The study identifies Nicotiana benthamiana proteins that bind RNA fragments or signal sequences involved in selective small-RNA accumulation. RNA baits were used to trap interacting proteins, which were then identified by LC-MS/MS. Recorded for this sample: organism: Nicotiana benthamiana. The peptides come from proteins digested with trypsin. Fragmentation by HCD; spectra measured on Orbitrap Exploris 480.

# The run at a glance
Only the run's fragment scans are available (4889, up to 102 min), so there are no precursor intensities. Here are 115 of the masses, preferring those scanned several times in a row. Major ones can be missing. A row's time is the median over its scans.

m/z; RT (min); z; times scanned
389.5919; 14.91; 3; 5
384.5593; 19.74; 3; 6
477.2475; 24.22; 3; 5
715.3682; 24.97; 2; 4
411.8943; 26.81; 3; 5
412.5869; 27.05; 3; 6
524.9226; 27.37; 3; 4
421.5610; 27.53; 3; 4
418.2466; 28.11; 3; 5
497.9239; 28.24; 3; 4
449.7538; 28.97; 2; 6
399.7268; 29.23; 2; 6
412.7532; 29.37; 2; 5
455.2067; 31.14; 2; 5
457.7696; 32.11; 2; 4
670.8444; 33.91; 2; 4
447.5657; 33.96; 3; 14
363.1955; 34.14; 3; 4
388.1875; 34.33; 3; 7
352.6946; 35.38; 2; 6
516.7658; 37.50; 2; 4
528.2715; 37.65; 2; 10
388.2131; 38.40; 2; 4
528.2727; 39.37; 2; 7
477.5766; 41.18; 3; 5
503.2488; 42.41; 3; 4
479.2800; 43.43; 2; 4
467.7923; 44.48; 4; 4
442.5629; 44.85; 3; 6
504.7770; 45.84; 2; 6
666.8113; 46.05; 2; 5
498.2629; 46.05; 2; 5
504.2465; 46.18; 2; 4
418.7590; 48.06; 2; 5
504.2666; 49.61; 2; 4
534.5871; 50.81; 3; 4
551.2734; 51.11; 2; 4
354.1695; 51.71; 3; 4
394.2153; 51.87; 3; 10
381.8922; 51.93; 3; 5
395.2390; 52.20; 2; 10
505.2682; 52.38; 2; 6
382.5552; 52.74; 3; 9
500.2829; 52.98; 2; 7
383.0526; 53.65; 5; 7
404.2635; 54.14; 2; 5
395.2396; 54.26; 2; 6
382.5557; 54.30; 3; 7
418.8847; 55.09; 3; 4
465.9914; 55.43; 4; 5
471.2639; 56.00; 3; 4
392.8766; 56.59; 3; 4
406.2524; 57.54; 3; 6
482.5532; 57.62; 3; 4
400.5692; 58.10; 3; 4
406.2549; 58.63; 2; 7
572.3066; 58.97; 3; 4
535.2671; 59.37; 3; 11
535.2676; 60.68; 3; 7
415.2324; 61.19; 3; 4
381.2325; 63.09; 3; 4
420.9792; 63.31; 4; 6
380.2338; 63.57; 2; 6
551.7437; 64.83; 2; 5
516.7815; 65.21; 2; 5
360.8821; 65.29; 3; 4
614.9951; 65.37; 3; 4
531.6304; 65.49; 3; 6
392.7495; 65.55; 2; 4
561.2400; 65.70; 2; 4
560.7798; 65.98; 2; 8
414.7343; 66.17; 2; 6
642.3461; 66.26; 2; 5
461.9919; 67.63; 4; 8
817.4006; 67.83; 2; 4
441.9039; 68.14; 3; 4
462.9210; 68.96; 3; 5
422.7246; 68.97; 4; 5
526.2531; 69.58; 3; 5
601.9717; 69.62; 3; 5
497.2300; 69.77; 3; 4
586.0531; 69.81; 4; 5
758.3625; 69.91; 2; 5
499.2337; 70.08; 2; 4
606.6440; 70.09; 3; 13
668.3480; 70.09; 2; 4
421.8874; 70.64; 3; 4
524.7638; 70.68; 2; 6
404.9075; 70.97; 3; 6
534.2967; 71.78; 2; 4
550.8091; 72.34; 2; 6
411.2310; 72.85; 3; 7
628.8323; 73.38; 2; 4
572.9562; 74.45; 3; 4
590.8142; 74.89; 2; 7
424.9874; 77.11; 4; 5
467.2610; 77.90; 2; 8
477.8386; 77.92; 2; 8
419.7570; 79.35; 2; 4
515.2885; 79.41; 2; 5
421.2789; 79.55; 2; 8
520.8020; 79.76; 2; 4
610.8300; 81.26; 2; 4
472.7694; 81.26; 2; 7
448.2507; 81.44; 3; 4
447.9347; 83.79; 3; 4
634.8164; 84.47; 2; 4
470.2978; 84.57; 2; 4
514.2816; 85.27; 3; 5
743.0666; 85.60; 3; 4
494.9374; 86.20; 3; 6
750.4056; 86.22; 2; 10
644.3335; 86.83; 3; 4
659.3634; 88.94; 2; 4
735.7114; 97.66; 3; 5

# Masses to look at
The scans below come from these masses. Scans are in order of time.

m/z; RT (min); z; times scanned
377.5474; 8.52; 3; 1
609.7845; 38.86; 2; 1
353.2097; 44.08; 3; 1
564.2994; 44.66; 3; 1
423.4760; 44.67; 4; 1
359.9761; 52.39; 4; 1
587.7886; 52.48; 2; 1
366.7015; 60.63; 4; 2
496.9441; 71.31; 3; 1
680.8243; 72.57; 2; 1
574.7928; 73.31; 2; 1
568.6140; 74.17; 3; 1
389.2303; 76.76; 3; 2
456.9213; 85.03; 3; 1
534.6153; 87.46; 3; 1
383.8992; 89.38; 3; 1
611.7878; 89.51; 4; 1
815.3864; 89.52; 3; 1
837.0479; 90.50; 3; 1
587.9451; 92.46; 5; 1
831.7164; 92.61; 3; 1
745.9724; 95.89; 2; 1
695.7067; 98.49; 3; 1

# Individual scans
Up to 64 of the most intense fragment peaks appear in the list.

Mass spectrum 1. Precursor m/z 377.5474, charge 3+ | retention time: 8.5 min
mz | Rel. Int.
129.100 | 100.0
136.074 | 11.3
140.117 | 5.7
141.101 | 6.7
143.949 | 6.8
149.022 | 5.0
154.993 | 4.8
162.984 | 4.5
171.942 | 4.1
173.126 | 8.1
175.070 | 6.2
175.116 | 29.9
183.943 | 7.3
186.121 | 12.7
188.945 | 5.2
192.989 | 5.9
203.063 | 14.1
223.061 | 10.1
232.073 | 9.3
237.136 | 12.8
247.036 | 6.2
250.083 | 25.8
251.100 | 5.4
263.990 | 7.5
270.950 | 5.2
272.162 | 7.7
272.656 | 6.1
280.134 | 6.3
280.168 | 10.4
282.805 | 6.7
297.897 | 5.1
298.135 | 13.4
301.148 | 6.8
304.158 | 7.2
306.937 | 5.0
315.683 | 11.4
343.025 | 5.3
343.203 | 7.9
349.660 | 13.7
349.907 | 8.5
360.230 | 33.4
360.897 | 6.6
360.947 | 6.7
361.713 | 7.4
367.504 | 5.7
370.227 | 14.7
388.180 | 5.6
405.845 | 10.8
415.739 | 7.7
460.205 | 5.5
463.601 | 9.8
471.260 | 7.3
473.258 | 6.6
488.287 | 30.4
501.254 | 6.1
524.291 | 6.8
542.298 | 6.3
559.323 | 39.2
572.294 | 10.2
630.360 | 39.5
Interpreted peaks: 175.12 is y1 +R, 360.23 is y3 +GK, 488.29 is y4 +Q, 559.32 is y5 +A, 280.17 is y5 2+, 630.36 is y6 +A, 315.68 is y6 2+, 415.74 is y8 2+ +SL, 473.26 is y9 2+ +D, 186.12 is b2 +GK, 301.15 is b3 +D, 388.18 is b4 +S, 501.25 is b5 +L, 572.29 is b6 +A, 343.20 is y3-NH3, 471.26 is y4-NH3, 542.30 is y5-NH3
Potential peptides:
#1 GKDSLAAQGKR [99%]

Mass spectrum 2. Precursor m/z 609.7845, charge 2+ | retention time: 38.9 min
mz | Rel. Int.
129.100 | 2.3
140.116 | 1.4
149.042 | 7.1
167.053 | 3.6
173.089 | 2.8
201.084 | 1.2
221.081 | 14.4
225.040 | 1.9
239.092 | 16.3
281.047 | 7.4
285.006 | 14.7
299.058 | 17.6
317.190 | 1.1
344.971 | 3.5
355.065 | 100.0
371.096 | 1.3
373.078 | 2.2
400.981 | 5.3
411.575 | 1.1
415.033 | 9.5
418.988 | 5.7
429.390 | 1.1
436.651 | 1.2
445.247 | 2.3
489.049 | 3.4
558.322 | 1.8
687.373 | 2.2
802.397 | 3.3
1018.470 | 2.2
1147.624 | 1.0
Interpreted peaks: 317.19 is y3 +AAR, 445.25 is y4 +Q, 687.37 is y6 +EI, 802.40 is y7 +D, 1018.47 is y9 +SE, 201.08 is b2 +EA, 173.09 is a2
Potential peptides:
#1 EASEDEIQAAR [90%]

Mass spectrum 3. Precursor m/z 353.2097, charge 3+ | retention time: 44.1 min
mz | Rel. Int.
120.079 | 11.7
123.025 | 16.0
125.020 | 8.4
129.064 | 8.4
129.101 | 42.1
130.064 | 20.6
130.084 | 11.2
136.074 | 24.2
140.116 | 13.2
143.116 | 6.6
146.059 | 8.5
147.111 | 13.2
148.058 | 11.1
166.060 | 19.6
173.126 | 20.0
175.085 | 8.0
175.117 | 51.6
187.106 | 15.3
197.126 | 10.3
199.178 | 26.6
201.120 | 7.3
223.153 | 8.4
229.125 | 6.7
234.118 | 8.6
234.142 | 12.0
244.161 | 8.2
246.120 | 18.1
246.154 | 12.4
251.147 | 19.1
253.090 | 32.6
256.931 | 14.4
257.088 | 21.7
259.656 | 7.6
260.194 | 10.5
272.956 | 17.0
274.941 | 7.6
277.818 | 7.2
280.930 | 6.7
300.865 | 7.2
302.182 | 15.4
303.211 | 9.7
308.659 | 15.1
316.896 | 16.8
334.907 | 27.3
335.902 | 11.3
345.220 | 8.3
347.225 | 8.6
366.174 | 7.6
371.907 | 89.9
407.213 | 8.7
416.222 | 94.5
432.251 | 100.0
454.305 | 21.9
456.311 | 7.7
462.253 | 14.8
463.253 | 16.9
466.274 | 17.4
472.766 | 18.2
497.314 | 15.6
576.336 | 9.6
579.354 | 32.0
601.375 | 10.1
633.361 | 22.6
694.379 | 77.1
Interpreted peaks: 175.12 is y1 +R, 303.21 is y2 +K, 466.27 is y3 +Y, 579.35 is y4 +L, 694.38 is y5 +D, 416.22 is y6 2+ +H, 277.82 is y6 3+, 472.77 is y7 2+ +I, 407.21 is y6-H2O 2+, 199.18 is a2, 366.17 is internal IHD, 136.07 is imm. Y
Potential peptides:
#1 LIHDLYKR [99%]

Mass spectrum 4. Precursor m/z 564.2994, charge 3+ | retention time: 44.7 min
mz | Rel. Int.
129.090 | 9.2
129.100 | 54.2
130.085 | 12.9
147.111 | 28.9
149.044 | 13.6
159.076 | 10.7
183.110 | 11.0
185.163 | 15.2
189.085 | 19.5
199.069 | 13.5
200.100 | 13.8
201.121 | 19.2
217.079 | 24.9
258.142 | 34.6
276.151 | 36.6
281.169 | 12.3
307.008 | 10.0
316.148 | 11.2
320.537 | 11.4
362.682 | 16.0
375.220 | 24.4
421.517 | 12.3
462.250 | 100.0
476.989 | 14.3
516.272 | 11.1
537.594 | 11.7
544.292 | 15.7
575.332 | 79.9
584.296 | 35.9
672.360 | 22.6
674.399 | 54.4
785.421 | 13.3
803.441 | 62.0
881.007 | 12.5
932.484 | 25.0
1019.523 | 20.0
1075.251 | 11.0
Interpreted peaks: 147.11 is y1 +K, 276.15 is y2 +E, 375.22 is y3 +V, 462.25 is y4 +S, 575.33 is y5 +I, 674.40 is y6 +V, 803.44 is y7 +E, 932.48 is y8 +E, 1019.52 is y9 +S, 129.10 is b2 2+ +KK, 672.36 is b6, 130.09 is y1-NH3, 258.14 is y2-H2O, 785.42 is y7-H2O, 183.11 is internal IS-H2O, 189.09 is internal TD-CO, 199.07 is internal TD-H2O, 200.10 is internal AQ, 201.12 is internal IS, 217.08 is internal TD, 316.15 is internal SVE
Potential peptides:
#1 KKTDAQSEEVISVEK [50%]
#2 KKTDAQSEEVLSVEK [50%]
Mass alone cannot separate the I and L versions.

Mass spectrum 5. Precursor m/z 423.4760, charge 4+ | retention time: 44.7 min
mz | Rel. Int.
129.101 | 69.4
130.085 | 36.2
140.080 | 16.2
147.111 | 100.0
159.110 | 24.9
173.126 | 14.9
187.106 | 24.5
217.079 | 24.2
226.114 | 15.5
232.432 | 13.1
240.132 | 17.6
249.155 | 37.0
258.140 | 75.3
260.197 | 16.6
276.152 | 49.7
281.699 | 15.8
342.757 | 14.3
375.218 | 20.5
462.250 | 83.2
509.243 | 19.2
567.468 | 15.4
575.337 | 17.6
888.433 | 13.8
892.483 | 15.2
Interpreted peaks: 147.11 is y1 +K, 276.15 is y2 +E, 375.22 is y3 +V, 462.25 is y4 +S, 575.34 is y5 +I, 129.10 is b2 2+ +KK, 888.43 is b8, 509.24 is b9 2+ +E, 130.09 is y1-NH3, 258.14 is y2-H2O, 159.11 is internal SV-CO, 187.11 is internal SV, 217.08 is internal TD
Potential peptides:
#1 KKTDAQSEEVISVEK [50%]
#2 KKTDAQSEEVLSVEK [50%]
Mass alone cannot separate the I and L versions.

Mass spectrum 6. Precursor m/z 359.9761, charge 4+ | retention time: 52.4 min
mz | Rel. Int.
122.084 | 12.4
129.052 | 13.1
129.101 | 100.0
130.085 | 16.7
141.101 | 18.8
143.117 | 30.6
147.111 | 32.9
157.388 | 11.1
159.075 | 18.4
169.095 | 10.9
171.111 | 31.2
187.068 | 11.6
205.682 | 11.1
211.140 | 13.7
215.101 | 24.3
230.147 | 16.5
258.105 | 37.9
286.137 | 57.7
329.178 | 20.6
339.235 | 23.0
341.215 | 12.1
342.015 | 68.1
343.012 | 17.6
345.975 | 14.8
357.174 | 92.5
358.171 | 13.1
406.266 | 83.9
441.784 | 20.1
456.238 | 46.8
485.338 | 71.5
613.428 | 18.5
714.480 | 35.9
Interpreted peaks: 147.11 is y1 +K, 485.34 is y4 +PLK, 613.43 is y5 +K, 714.48 is y6 +T, 406.27 is y7 2+ +P, 441.78 is y8 2+ +A, 215.10 is b2 +VD, 286.14 is b3 +A, 357.17 is b4 +A, 456.24 is b5 +V, 129.10 is y1-H2O, 130.09 is y1-NH3, 329.18 is a4, 141.10 is internal AP-CO, 143.12 is internal AV-CO, 159.08 is internal DA-CO, 169.10 is internal AP, 171.11 is internal AV, 187.07 is internal DA, 211.14 is internal PL, 230.15 is internal TK, 258.11 is internal DAA, 339.24 is internal KPL, 341.22 is internal AAVV
Potential peptides:
#1 VDAAVVAPTKPLKK [99%]

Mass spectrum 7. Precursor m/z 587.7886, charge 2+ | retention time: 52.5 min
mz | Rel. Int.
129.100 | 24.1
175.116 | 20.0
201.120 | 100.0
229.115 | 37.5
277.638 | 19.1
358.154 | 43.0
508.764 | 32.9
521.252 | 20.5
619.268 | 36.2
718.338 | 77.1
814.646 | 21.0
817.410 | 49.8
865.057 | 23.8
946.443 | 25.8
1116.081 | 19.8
Interpreted peaks: 175.12 is y1 +R, 619.27 is y6, 718.34 is y7 +V, 817.41 is y8 +V, 946.44 is y9 +E, 229.12 is b2 +DL, 358.15 is b3 +E, 521.25 is y10-H2O 2+, 201.12 is a2
Potential peptides:
#1 DLEVVNSGGER [99%]

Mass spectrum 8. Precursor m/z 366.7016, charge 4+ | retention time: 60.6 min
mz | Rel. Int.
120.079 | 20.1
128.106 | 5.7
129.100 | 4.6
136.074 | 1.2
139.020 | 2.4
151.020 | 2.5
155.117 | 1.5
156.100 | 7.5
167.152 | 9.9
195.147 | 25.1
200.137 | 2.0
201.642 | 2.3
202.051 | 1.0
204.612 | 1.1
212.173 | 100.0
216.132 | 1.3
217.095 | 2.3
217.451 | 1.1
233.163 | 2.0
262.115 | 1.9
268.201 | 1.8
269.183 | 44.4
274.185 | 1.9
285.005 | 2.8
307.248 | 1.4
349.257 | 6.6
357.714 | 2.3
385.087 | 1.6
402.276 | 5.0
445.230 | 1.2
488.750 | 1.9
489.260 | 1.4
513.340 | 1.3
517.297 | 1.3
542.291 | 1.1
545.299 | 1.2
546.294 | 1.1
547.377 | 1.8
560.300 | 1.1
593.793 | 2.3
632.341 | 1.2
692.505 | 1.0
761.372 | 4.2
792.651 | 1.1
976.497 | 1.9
Interpreted peaks: 402.28 is y3 +VRK, 201.64 is y3 2+, 517.30 is y4 +D, 632.34 is y5 +D, 761.37 is y6 +E, 445.23 is y7 2+ +K, 976.50 is y8 +S, 488.75 is y8 2+, 545.30 is y9 2+ +L, 129.10 is y1-H2O, 593.79 is y10-NH3 2+, 233.16 is a2, 120.08 is imm. F
Potential peptides:
#1 LFNLSKEDDVRK [90%]

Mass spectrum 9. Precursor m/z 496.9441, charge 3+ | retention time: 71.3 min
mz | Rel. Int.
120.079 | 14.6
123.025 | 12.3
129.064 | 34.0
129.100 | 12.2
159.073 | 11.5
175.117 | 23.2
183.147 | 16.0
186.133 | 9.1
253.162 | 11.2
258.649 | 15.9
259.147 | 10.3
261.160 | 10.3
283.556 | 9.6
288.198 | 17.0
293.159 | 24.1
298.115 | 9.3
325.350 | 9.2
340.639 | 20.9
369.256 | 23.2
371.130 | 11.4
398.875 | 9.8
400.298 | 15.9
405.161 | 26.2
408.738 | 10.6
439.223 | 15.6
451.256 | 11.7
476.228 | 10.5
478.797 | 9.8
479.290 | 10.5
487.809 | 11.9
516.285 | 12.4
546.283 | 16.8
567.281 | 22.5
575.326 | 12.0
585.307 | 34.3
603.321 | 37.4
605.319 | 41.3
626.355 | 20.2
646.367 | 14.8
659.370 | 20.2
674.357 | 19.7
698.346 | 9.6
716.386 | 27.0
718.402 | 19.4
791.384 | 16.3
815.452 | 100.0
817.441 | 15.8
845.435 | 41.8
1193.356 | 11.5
Interpreted peaks: 175.12 is y1 +R, 288.20 is y2 +L, 605.32 is y5 +STE, 718.40 is y6 +L, 815.45 is y7 +P, 369.26 is b3 +RVI, 516.29 is b4 +M[Oxidation], 258.65 is b4 2+, 603.32 is b5 +S, 674.36 is b6 +A, 120.08 is b2-NH3 2+, 585.31 is b5-H2O, 293.16 is b5-H2O 2+, 575.33 is a5, 646.37 is a6
Potential peptides:
#1 RVIM[Oxidation]SAPLSTELR [99%]

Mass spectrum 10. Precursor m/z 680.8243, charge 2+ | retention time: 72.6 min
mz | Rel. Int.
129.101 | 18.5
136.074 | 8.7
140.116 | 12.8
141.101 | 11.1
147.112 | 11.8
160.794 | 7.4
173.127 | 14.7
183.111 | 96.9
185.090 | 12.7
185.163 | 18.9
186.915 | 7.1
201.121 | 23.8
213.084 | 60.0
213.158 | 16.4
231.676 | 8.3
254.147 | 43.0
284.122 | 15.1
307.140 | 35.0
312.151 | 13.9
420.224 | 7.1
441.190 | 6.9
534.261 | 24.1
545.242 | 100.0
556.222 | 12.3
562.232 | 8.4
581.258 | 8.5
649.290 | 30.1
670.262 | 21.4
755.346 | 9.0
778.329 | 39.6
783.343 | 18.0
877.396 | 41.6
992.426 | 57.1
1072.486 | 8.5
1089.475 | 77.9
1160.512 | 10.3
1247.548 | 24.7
Interpreted peaks: 147.11 is y1 +K, 307.14 is y2 +C[Carbamidomethyl], 420.22 is y3 +I, 534.26 is y4 +N, 649.29 is y5 +D, 778.33 is y6 +E, 877.40 is y7 +V, 992.43 is y8 +D, 1089.48 is y9 +P, 545.24 is y9 2+, 1160.51 is y10 +A, 1247.55 is y11 +S, 201.12 is b2 +IS, 129.10 is y1-H2O, 183.11 is b2-H2O, 254.15 is b3-H2O, 173.13 is a2, 185.09 is internal PD-CO, 213.08 is internal PD, 284.12 is internal APD, 312.15 is internal PDV, 441.19 is internal PDVE, 556.22 is internal PDVED, 670.26 is internal PDVEDN
Potential peptides:
#1 ISAPDVEDNIC[Carbamidomethyl]K [99%]

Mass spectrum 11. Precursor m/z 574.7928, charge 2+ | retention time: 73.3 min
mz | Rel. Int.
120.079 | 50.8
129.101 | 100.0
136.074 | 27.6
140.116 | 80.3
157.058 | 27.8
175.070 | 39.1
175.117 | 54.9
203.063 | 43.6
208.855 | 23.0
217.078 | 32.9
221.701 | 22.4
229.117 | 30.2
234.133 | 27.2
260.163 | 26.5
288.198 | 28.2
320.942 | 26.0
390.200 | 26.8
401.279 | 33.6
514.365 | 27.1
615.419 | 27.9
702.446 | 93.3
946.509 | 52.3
Interpreted peaks: 175.12 is y1 +R, 288.20 is y2 +I, 401.28 is y3 +L, 514.37 is y4 +L, 615.42 is y5 +T, 702.45 is y6 +S, 946.51 is y8 +DE, 203.06 is b2 +SD, 175.07 is a2, 217.08 is internal ES
Potential peptides:
#1 SDDESTLLIR [99%]

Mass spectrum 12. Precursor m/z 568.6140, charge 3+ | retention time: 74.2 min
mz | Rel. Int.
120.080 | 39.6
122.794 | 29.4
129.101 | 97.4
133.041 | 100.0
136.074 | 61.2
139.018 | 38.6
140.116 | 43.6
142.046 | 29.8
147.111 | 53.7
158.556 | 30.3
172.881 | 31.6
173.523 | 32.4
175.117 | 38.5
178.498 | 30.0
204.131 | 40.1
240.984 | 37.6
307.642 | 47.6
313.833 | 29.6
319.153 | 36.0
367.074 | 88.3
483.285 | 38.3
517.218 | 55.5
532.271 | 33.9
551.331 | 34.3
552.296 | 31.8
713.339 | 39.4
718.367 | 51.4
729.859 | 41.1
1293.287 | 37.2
Interpreted peaks: 147.11 is y1 +K, 204.13 is y2 +G, 319.15 is y3 +D, 532.27 is y5 +NV, 718.37 is y7 +SV, 517.22 is b5, 307.64 is b6 2+ +P, 713.34 is b7 +V, 129.10 is y1-H2O, 133.04 is imm. C(cam)
Potential peptides:
#1 DKGSEPVC[Carbamidomethyl]LSVNVDGK [90%]

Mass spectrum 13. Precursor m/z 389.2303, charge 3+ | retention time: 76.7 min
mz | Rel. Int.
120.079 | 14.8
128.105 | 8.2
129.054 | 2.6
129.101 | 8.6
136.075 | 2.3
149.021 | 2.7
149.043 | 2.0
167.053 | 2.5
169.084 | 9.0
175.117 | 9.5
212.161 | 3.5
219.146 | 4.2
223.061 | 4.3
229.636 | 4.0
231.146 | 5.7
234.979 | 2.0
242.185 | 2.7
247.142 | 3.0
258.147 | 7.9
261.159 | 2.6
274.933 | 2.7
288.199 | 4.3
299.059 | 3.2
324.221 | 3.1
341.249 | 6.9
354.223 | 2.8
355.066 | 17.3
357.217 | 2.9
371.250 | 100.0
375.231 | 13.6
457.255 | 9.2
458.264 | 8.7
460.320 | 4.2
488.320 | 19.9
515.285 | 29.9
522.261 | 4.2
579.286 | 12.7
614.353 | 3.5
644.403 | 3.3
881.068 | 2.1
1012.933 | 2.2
Interpreted peaks: 175.12 is y1 +R, 288.20 is y2 +L, 375.23 is y3 +S, 522.26 is y4 +M[Oxidation], 579.29 is y5 +G, 242.19 is b2 +KL, 341.25 is b3 +V, 488.32 is b4 +F, 644.40 is b6 +VG, 357.22 is y3-H2O, 458.26 is y4-CH4SO, 515.29 is y5-CH4SO, 614.35 is y6-CH4SO, 324.22 is b3-NH3, 460.32 is a4, 120.08 is imm. F
Potential peptides:
#1 KLVFVGM[Oxidation]SLR [99%]

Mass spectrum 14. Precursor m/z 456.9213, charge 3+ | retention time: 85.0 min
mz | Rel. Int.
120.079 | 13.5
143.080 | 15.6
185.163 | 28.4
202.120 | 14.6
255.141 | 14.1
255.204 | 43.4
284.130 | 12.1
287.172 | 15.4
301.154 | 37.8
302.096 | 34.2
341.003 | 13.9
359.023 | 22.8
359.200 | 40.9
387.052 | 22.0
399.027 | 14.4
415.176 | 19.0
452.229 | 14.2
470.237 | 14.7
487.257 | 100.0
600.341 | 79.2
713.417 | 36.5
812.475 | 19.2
Interpreted peaks: 359.20 is y3 +SPR, 487.26 is y4 +Q, 600.34 is y5 +I, 713.42 is y6 +I, 143.08 is b2 +AA, 255.14 is y2-NH3, 302.10 is internal DEG, 415.18 is internal DEGL
Potential peptides:
#1 AADEGLVIIQSPR [90%]

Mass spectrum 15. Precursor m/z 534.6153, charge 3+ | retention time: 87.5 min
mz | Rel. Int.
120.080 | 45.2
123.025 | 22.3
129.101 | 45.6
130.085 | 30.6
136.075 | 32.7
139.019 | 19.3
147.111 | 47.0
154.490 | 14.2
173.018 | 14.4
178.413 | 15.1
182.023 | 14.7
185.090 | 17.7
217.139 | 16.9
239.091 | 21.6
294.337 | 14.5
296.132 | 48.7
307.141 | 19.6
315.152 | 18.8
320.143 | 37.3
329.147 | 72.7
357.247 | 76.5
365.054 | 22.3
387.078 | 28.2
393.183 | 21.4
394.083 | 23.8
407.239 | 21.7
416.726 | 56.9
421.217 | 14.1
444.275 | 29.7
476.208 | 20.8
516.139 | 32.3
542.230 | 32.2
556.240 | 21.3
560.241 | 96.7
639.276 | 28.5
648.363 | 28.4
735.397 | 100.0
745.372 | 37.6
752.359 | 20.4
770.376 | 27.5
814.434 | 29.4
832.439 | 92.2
Interpreted peaks: 147.11 is y1 +K, 357.25 is y3 +PL, 444.28 is y4 +S, 648.36 is y6 +GF, 735.40 is y7 +S, 832.44 is y8 +P, 416.73 is y8 2+, 296.13 is b3 +TGH, 560.24 is b5 +YT, 329.15 is b6 2+ +P, 770.38 is b7 +L, 129.10 is y1-H2O, 130.09 is y1-NH3, 814.43 is y8-H2O, 542.23 is b5-H2O, 639.28 is b6-H2O, 320.14 is b6-H2O 2+, 752.36 is b7-H2O, 185.09 is internal PS, 476.21 is internal PSGFS, 120.08 is imm. F, 136.08 is imm. Y
Potential peptides:
#1 TGHYTPLPSGFSPLK [99%]

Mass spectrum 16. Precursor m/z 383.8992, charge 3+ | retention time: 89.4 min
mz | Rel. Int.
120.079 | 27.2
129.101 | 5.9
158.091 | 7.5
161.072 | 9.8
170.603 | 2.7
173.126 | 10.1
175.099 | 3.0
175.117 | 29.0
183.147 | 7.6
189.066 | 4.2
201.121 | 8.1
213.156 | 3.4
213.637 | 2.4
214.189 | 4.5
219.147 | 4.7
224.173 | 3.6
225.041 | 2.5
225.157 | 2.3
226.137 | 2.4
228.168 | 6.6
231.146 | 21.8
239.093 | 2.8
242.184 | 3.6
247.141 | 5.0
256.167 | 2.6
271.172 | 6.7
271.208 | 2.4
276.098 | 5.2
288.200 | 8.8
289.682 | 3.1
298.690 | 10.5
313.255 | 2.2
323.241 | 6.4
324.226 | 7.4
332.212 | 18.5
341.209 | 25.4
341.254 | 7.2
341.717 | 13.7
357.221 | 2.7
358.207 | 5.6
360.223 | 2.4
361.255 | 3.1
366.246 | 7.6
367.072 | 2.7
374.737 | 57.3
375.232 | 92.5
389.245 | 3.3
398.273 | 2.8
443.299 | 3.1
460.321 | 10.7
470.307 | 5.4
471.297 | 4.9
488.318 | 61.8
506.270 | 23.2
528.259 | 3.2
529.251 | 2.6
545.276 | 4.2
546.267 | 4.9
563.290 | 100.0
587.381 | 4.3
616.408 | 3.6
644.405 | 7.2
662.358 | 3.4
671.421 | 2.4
Compared with scan 13, the neutral mass is about 15.99 Da lighter. Recurring here: that scan's b2, b3, b4, b6, y1, y2 and y3. Shifted by that mass: scan 13's y4 to 506.27, y5 to 563.29.
Interpreted peaks: 175.12 is y1 +R, 288.20 is y2 +L, 375.23 is y3 +S, 506.27 is y4 +M, 563.29 is y5 +G, 662.36 is y6 +V, 242.18 is b2 +KL, 341.25 is b3 +V, 488.32 is b4 +F, 587.38 is b5 +V, 644.41 is b6 +G, 158.09 is y1-NH3, 271.17 is y2-NH3, 357.22 is y3-H2O, 358.21 is y3-NH3, 545.28 is y5-H2O, 546.27 is y5-NH3, 224.17 is b2-H2O, 225.16 is b2-NH3, 323.24 is b3-H2O, 324.23 is b3-NH3, 470.31 is b4-H2O, 214.19 is a2, 313.26 is a3, 460.32 is a4, 616.41 is a6, 161.07 is internal GM-CO, 173.13 is internal SL-CO, 189.07 is internal GM, 201.12 is internal SL, 213.16 is internal LV, 219.15 is internal VF-CO, 247.14 is internal VF, 276.10 is internal GMS, 360.22 is internal LVF, 120.08 is imm. F
Potential peptides:
#1 KLVFVGMSLR [99%]

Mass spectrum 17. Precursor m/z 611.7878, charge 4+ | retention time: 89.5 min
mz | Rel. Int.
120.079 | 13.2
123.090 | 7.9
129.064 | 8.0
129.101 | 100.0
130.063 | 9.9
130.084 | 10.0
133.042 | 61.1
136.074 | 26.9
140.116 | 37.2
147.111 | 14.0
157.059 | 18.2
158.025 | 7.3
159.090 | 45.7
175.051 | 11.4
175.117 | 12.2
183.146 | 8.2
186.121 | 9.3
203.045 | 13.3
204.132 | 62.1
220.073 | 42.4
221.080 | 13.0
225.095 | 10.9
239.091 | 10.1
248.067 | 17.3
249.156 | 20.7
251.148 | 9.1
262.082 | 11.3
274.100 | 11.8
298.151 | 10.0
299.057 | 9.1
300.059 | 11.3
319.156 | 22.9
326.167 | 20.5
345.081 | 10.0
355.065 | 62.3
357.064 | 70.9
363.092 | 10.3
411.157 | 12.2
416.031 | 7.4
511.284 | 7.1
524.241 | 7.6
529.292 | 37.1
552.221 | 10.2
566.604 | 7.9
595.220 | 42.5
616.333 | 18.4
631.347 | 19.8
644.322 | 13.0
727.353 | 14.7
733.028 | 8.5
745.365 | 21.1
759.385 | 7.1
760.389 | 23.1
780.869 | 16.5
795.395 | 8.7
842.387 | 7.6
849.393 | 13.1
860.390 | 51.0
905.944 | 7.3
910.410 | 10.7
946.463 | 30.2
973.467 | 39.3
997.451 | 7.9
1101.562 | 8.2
Interpreted peaks: 147.11 is y1 +K, 204.13 is y2 +G, 319.16 is y3 +D, 529.29 is y5 +PL, 616.33 is y6 +S, 745.37 is y7 +E, 860.39 is y8 +D, 973.47 is y9 +I, 1101.56 is y10 +K, 644.32 is y11 2+ +W, 780.87 is y14 2+ +TGD, 849.39 is y15 2+ +H, 566.60 is y15 3+, 905.94 is y16 2+ +L, 733.03 is y20 3+, 248.07 is b2 +C[Carbamidomethyl]S, 363.09 is b3 +D, 129.10 is y1-H2O, 130.08 is y1-NH3, 186.12 is y2-H2O, 511.28 is y5-H2O, 727.35 is y7-H2O, 842.39 is y8-H2O, 345.08 is b3-H2O, 133.04 is a1, 220.07 is a2, 251.15 is internal LH, 274.10 is internal DGT, 326.17 is internal PLD, 411.16 is internal HTGD, 159.09 is imm. W
Potential peptides:
#1 C[Carbamidomethyl]SDGTILHTGDWKIDESPLDGK [99%]

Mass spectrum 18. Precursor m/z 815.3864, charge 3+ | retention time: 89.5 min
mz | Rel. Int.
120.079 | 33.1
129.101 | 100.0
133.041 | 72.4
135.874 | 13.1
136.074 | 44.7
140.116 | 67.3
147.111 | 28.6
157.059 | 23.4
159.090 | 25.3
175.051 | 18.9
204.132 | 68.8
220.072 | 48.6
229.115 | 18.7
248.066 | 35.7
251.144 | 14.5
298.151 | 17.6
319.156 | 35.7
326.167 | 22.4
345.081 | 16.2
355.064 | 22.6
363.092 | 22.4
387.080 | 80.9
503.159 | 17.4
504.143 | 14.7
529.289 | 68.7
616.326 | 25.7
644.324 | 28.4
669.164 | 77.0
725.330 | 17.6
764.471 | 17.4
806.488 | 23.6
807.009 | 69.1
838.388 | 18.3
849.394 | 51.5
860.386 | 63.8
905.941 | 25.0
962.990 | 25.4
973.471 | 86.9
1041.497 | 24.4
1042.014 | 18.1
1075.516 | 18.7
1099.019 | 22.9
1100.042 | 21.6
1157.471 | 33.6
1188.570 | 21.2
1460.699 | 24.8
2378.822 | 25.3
The same neutral mass as scan 17, at another charge and at about the same time. The peaks in common include that scan's y3, y5, y6, y8, y9, y11 2+, y15 2+ and y16 2+.
Interpreted peaks: 147.11 is y1 +K, 204.13 is y2 +G, 319.16 is y3 +D, 529.29 is y5 +PL, 616.33 is y6 +S, 860.39 is y8 +DE, 973.47 is y9 +I, 644.32 is y11 2+ +WK, 849.39 is y15 2+, 905.94 is y16 2+ +L, 1099.02 is y20 2+, 248.07 is b2 +C[Carbamidomethyl]S, 363.09 is b3 +D, 1157.47 is b11, 129.10 is y1-H2O, 345.08 is b3-H2O, 133.04 is a1, 220.07 is a2, 229.12 is internal ID, 326.17 is internal PLD, 159.09 is imm. W
Potential peptides:
#1 C[Carbamidomethyl]SDGTILHTGDWKIDESPLDGK [99%]

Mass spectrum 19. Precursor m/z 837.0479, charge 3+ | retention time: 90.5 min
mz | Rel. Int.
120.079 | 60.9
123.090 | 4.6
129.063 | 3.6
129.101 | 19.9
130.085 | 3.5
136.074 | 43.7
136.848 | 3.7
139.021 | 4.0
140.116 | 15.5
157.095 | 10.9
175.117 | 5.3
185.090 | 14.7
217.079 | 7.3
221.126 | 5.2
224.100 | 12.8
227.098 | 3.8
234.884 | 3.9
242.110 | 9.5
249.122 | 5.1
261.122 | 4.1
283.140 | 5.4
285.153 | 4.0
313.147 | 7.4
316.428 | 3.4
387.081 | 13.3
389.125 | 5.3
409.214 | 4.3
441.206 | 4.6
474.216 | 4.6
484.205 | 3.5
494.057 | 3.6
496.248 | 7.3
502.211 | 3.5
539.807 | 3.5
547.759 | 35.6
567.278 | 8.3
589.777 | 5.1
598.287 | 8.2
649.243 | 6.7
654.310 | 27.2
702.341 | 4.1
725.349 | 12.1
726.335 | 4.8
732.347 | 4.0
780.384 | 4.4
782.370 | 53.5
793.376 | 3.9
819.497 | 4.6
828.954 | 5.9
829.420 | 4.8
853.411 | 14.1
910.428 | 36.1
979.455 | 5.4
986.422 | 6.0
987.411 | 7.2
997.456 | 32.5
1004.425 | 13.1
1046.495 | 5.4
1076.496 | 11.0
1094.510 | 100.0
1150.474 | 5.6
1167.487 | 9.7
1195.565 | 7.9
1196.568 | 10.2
Interpreted peaks: 175.12 is y1 +R, 409.21 is y3 +YA, 496.25 is y4 +S, 567.28 is y5 +A, 654.31 is y6 +S, 725.35 is y7 +A, 782.37 is y8 +G, 853.41 is y9 +A, 910.43 is y10 +G, 997.46 is y11 +S, 1094.51 is y12 +P, 547.76 is y12 2+, 1195.57 is y13 +T, 598.29 is y13 2+, 217.08 is b2 +SE, 389.13 is b4 +GD, 502.21 is b5 +L, 649.24 is b6 +M[Oxidation], 1004.43 is b10, 1167.49 is b11 +Y, 979.46 is y11-H2O, 1076.50 is y12-H2O, 589.78 is y13-NH3 2+, 484.21 is b5-H2O, 986.42 is b10-H2O, 987.41 is b10-NH3, 1150.47 is b11-NH3, 474.22 is a5, 129.06 is internal GA, 157.10 is internal PS-CO, 185.09 is internal PS, 221.13 is internal FT-CO, 224.10 is internal PSG-H2O, 242.11 is internal PSG, 249.12 is internal FT, 261.12 is internal LM[Oxidation], 285.15 is internal LNG, 313.15 is internal PSGA, 441.21 is internal PSGAGA, 120.08 is imm. F, 136.07 is imm. Y, 1196.57 is y13 isotope
Potential peptides:
#1 SEGDLM[Oxidation]LNGAYFTPSGAGASASYAR [99%]

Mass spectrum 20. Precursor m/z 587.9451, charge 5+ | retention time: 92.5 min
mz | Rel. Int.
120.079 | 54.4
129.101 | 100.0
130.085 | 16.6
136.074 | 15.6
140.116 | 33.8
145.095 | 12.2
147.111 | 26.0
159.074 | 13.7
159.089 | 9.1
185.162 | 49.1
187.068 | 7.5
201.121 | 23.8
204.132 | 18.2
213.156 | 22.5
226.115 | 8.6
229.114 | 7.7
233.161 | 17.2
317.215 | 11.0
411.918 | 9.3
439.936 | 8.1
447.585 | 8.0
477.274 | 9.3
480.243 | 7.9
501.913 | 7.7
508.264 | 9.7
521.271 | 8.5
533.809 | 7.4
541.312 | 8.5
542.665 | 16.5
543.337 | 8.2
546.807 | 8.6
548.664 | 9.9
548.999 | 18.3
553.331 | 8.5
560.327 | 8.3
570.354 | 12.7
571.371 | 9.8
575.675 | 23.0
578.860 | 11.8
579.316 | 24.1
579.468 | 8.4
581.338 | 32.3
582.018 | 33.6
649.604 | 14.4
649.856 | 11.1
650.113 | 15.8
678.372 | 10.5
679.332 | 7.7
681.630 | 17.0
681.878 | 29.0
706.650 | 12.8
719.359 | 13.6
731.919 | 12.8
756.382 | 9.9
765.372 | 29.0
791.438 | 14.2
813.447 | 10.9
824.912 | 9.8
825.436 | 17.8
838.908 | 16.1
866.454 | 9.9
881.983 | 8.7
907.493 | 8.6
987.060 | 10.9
Interpreted peaks: 147.11 is y1 +K, 204.13 is y2 +G, 317.22 is y3 +L, 825.44 is y7, 533.81 is y9 2+ +LK, 881.98 is y15 2+, 987.06 is y17 2+ +PI, 213.16 is b2 +IV, 129.10 is y1-H2O, 130.09 is y1-NH3, 185.16 is a2, 120.08 is imm. F
Potential peptides:
#1 IVKPQHFLPIHGELLFLKEHELLGK [90%]

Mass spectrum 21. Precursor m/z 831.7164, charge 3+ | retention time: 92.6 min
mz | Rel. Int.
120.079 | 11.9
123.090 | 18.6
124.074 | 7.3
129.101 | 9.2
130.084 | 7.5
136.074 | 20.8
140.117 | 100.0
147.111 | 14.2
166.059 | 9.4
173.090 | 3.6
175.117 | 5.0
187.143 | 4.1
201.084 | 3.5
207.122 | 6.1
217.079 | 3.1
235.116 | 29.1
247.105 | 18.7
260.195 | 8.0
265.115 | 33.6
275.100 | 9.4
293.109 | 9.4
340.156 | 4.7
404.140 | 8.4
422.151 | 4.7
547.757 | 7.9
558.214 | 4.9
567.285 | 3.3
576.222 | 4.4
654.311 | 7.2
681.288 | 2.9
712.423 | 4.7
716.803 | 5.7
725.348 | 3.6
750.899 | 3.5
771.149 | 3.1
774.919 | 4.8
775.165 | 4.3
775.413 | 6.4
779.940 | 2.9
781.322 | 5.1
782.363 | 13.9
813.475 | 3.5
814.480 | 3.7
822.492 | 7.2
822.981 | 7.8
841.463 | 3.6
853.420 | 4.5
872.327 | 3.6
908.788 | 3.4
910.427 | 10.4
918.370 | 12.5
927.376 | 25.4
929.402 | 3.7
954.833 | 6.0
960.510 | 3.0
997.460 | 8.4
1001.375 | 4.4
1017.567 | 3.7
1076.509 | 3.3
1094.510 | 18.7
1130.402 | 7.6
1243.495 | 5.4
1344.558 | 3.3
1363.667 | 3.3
Relative to scan 19, this peptide measures about 15.99 Da lighter. The peaks in common include scan 19's y5, y6, y7, y8, y10, y11, y12 and y12 2+.
Interpreted peaks: 175.12 is y1 +R, 567.29 is y5, 654.31 is y6 +S, 725.35 is y7 +A, 782.36 is y8 +G, 910.43 is y10 +GA, 997.46 is y11 +S, 1094.51 is y12 +P, 547.76 is y12 2+, 217.08 is b2 +SE, 1076.51 is y12-H2O, 120.08 is imm. F, 136.07 is imm. Y
Potential peptides:
#1 SEGDLMLNGAYFTPSGAGASASYAR [90%]

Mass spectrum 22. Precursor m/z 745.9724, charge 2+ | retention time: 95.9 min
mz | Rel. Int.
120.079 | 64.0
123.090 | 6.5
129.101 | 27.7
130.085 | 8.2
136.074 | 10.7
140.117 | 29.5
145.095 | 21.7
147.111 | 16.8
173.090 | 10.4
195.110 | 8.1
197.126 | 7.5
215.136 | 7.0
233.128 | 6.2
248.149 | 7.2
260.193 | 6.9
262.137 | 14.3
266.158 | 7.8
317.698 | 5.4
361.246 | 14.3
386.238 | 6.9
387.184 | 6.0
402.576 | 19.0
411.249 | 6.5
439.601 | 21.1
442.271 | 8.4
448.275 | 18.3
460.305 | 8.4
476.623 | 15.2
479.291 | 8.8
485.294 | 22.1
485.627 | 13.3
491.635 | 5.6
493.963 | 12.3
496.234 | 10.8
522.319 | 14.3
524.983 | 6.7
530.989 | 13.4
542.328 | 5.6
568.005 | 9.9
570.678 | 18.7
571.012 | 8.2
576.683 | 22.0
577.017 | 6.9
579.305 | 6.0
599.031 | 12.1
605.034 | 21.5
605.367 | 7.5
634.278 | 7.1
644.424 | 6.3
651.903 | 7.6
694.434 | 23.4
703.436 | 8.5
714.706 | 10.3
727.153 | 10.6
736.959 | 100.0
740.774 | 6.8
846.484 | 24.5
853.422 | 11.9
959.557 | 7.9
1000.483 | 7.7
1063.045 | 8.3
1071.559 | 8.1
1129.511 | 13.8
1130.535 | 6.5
Interpreted peaks: nothing assigned
Potential peptides: no confident match

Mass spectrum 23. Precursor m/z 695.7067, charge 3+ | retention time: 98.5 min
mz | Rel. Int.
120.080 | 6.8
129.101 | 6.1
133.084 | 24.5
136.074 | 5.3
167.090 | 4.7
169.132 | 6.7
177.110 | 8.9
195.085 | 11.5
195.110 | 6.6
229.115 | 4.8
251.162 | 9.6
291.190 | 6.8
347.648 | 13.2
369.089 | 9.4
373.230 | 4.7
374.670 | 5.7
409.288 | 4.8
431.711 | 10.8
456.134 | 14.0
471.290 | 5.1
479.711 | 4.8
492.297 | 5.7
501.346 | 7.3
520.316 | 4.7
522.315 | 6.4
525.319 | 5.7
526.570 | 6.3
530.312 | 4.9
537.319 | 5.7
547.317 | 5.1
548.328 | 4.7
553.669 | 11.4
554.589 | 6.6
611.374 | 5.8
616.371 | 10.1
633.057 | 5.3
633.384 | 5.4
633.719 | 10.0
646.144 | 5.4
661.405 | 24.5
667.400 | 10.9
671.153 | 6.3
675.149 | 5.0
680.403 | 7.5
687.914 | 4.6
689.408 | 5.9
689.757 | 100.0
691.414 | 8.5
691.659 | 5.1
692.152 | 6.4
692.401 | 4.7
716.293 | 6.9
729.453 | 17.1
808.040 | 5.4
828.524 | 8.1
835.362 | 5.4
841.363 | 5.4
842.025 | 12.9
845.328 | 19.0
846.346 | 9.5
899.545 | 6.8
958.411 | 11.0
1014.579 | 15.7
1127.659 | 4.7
Interpreted peaks: 501.35 is y4, 616.37 is y5 +D, 729.45 is y6 +L, 828.52 is y7 +V, 899.55 is y8 +A, 1014.58 is y9 +D, 1127.66 is y10 +I, 195.09 is b2 +GH, 716.29 is b7, 845.33 is b8 +E, 958.41 is b9 +L, 479.71 is b9 2+, 129.10 is y1-H2O, 167.09 is a2, 136.07 is imm. Y
Potential peptides:
#1 GHYTEGAELIDAVLDVVRK [99%]

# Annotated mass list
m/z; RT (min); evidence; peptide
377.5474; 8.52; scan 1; GKDSLAAQGKR
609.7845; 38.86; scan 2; EASEDEIQAAR
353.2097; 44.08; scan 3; LIHDLYKR
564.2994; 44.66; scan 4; KKTDAQSEEVISVEK (I or L uncertain)
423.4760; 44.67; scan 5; KKTDAQSEEVISVEK (I or L uncertain)
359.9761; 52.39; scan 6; VDAAVVAPTKPLKK
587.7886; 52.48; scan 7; DLEVVNSGGER
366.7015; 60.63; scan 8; LFNLSKEDDVRK
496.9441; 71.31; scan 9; RVIM[Oxidation]SAPLSTELR
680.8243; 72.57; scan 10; ISAPDVEDNIC[Carbamidomethyl]K
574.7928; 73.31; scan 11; SDDESTLLIR
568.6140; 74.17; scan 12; DKGSEPVC[Carbamidomethyl]LSVNVDGK
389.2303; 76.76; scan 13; KLVFVGM[Oxidation]SLR
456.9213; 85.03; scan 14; AADEGLVIIQSPR
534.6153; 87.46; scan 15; TGHYTPLPSGFSPLK
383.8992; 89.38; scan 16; KLVFVGMSLR
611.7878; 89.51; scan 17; C[Carbamidomethyl]SDGTILHTGDWKIDESPLDGK
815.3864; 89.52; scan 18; C[Carbamidomethyl]SDGTILHTGDWKIDESPLDGK
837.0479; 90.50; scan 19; SEGDLM[Oxidation]LNGAYFTPSGAGASASYAR
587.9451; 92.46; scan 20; IVKPQHFLPIHGELLFLKEHELLGK
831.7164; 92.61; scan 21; SEGDLMLNGAYFTPSGAGASASYAR
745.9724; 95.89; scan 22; unknown
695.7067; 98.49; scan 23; GHYTEGAELIDAVLDVVRK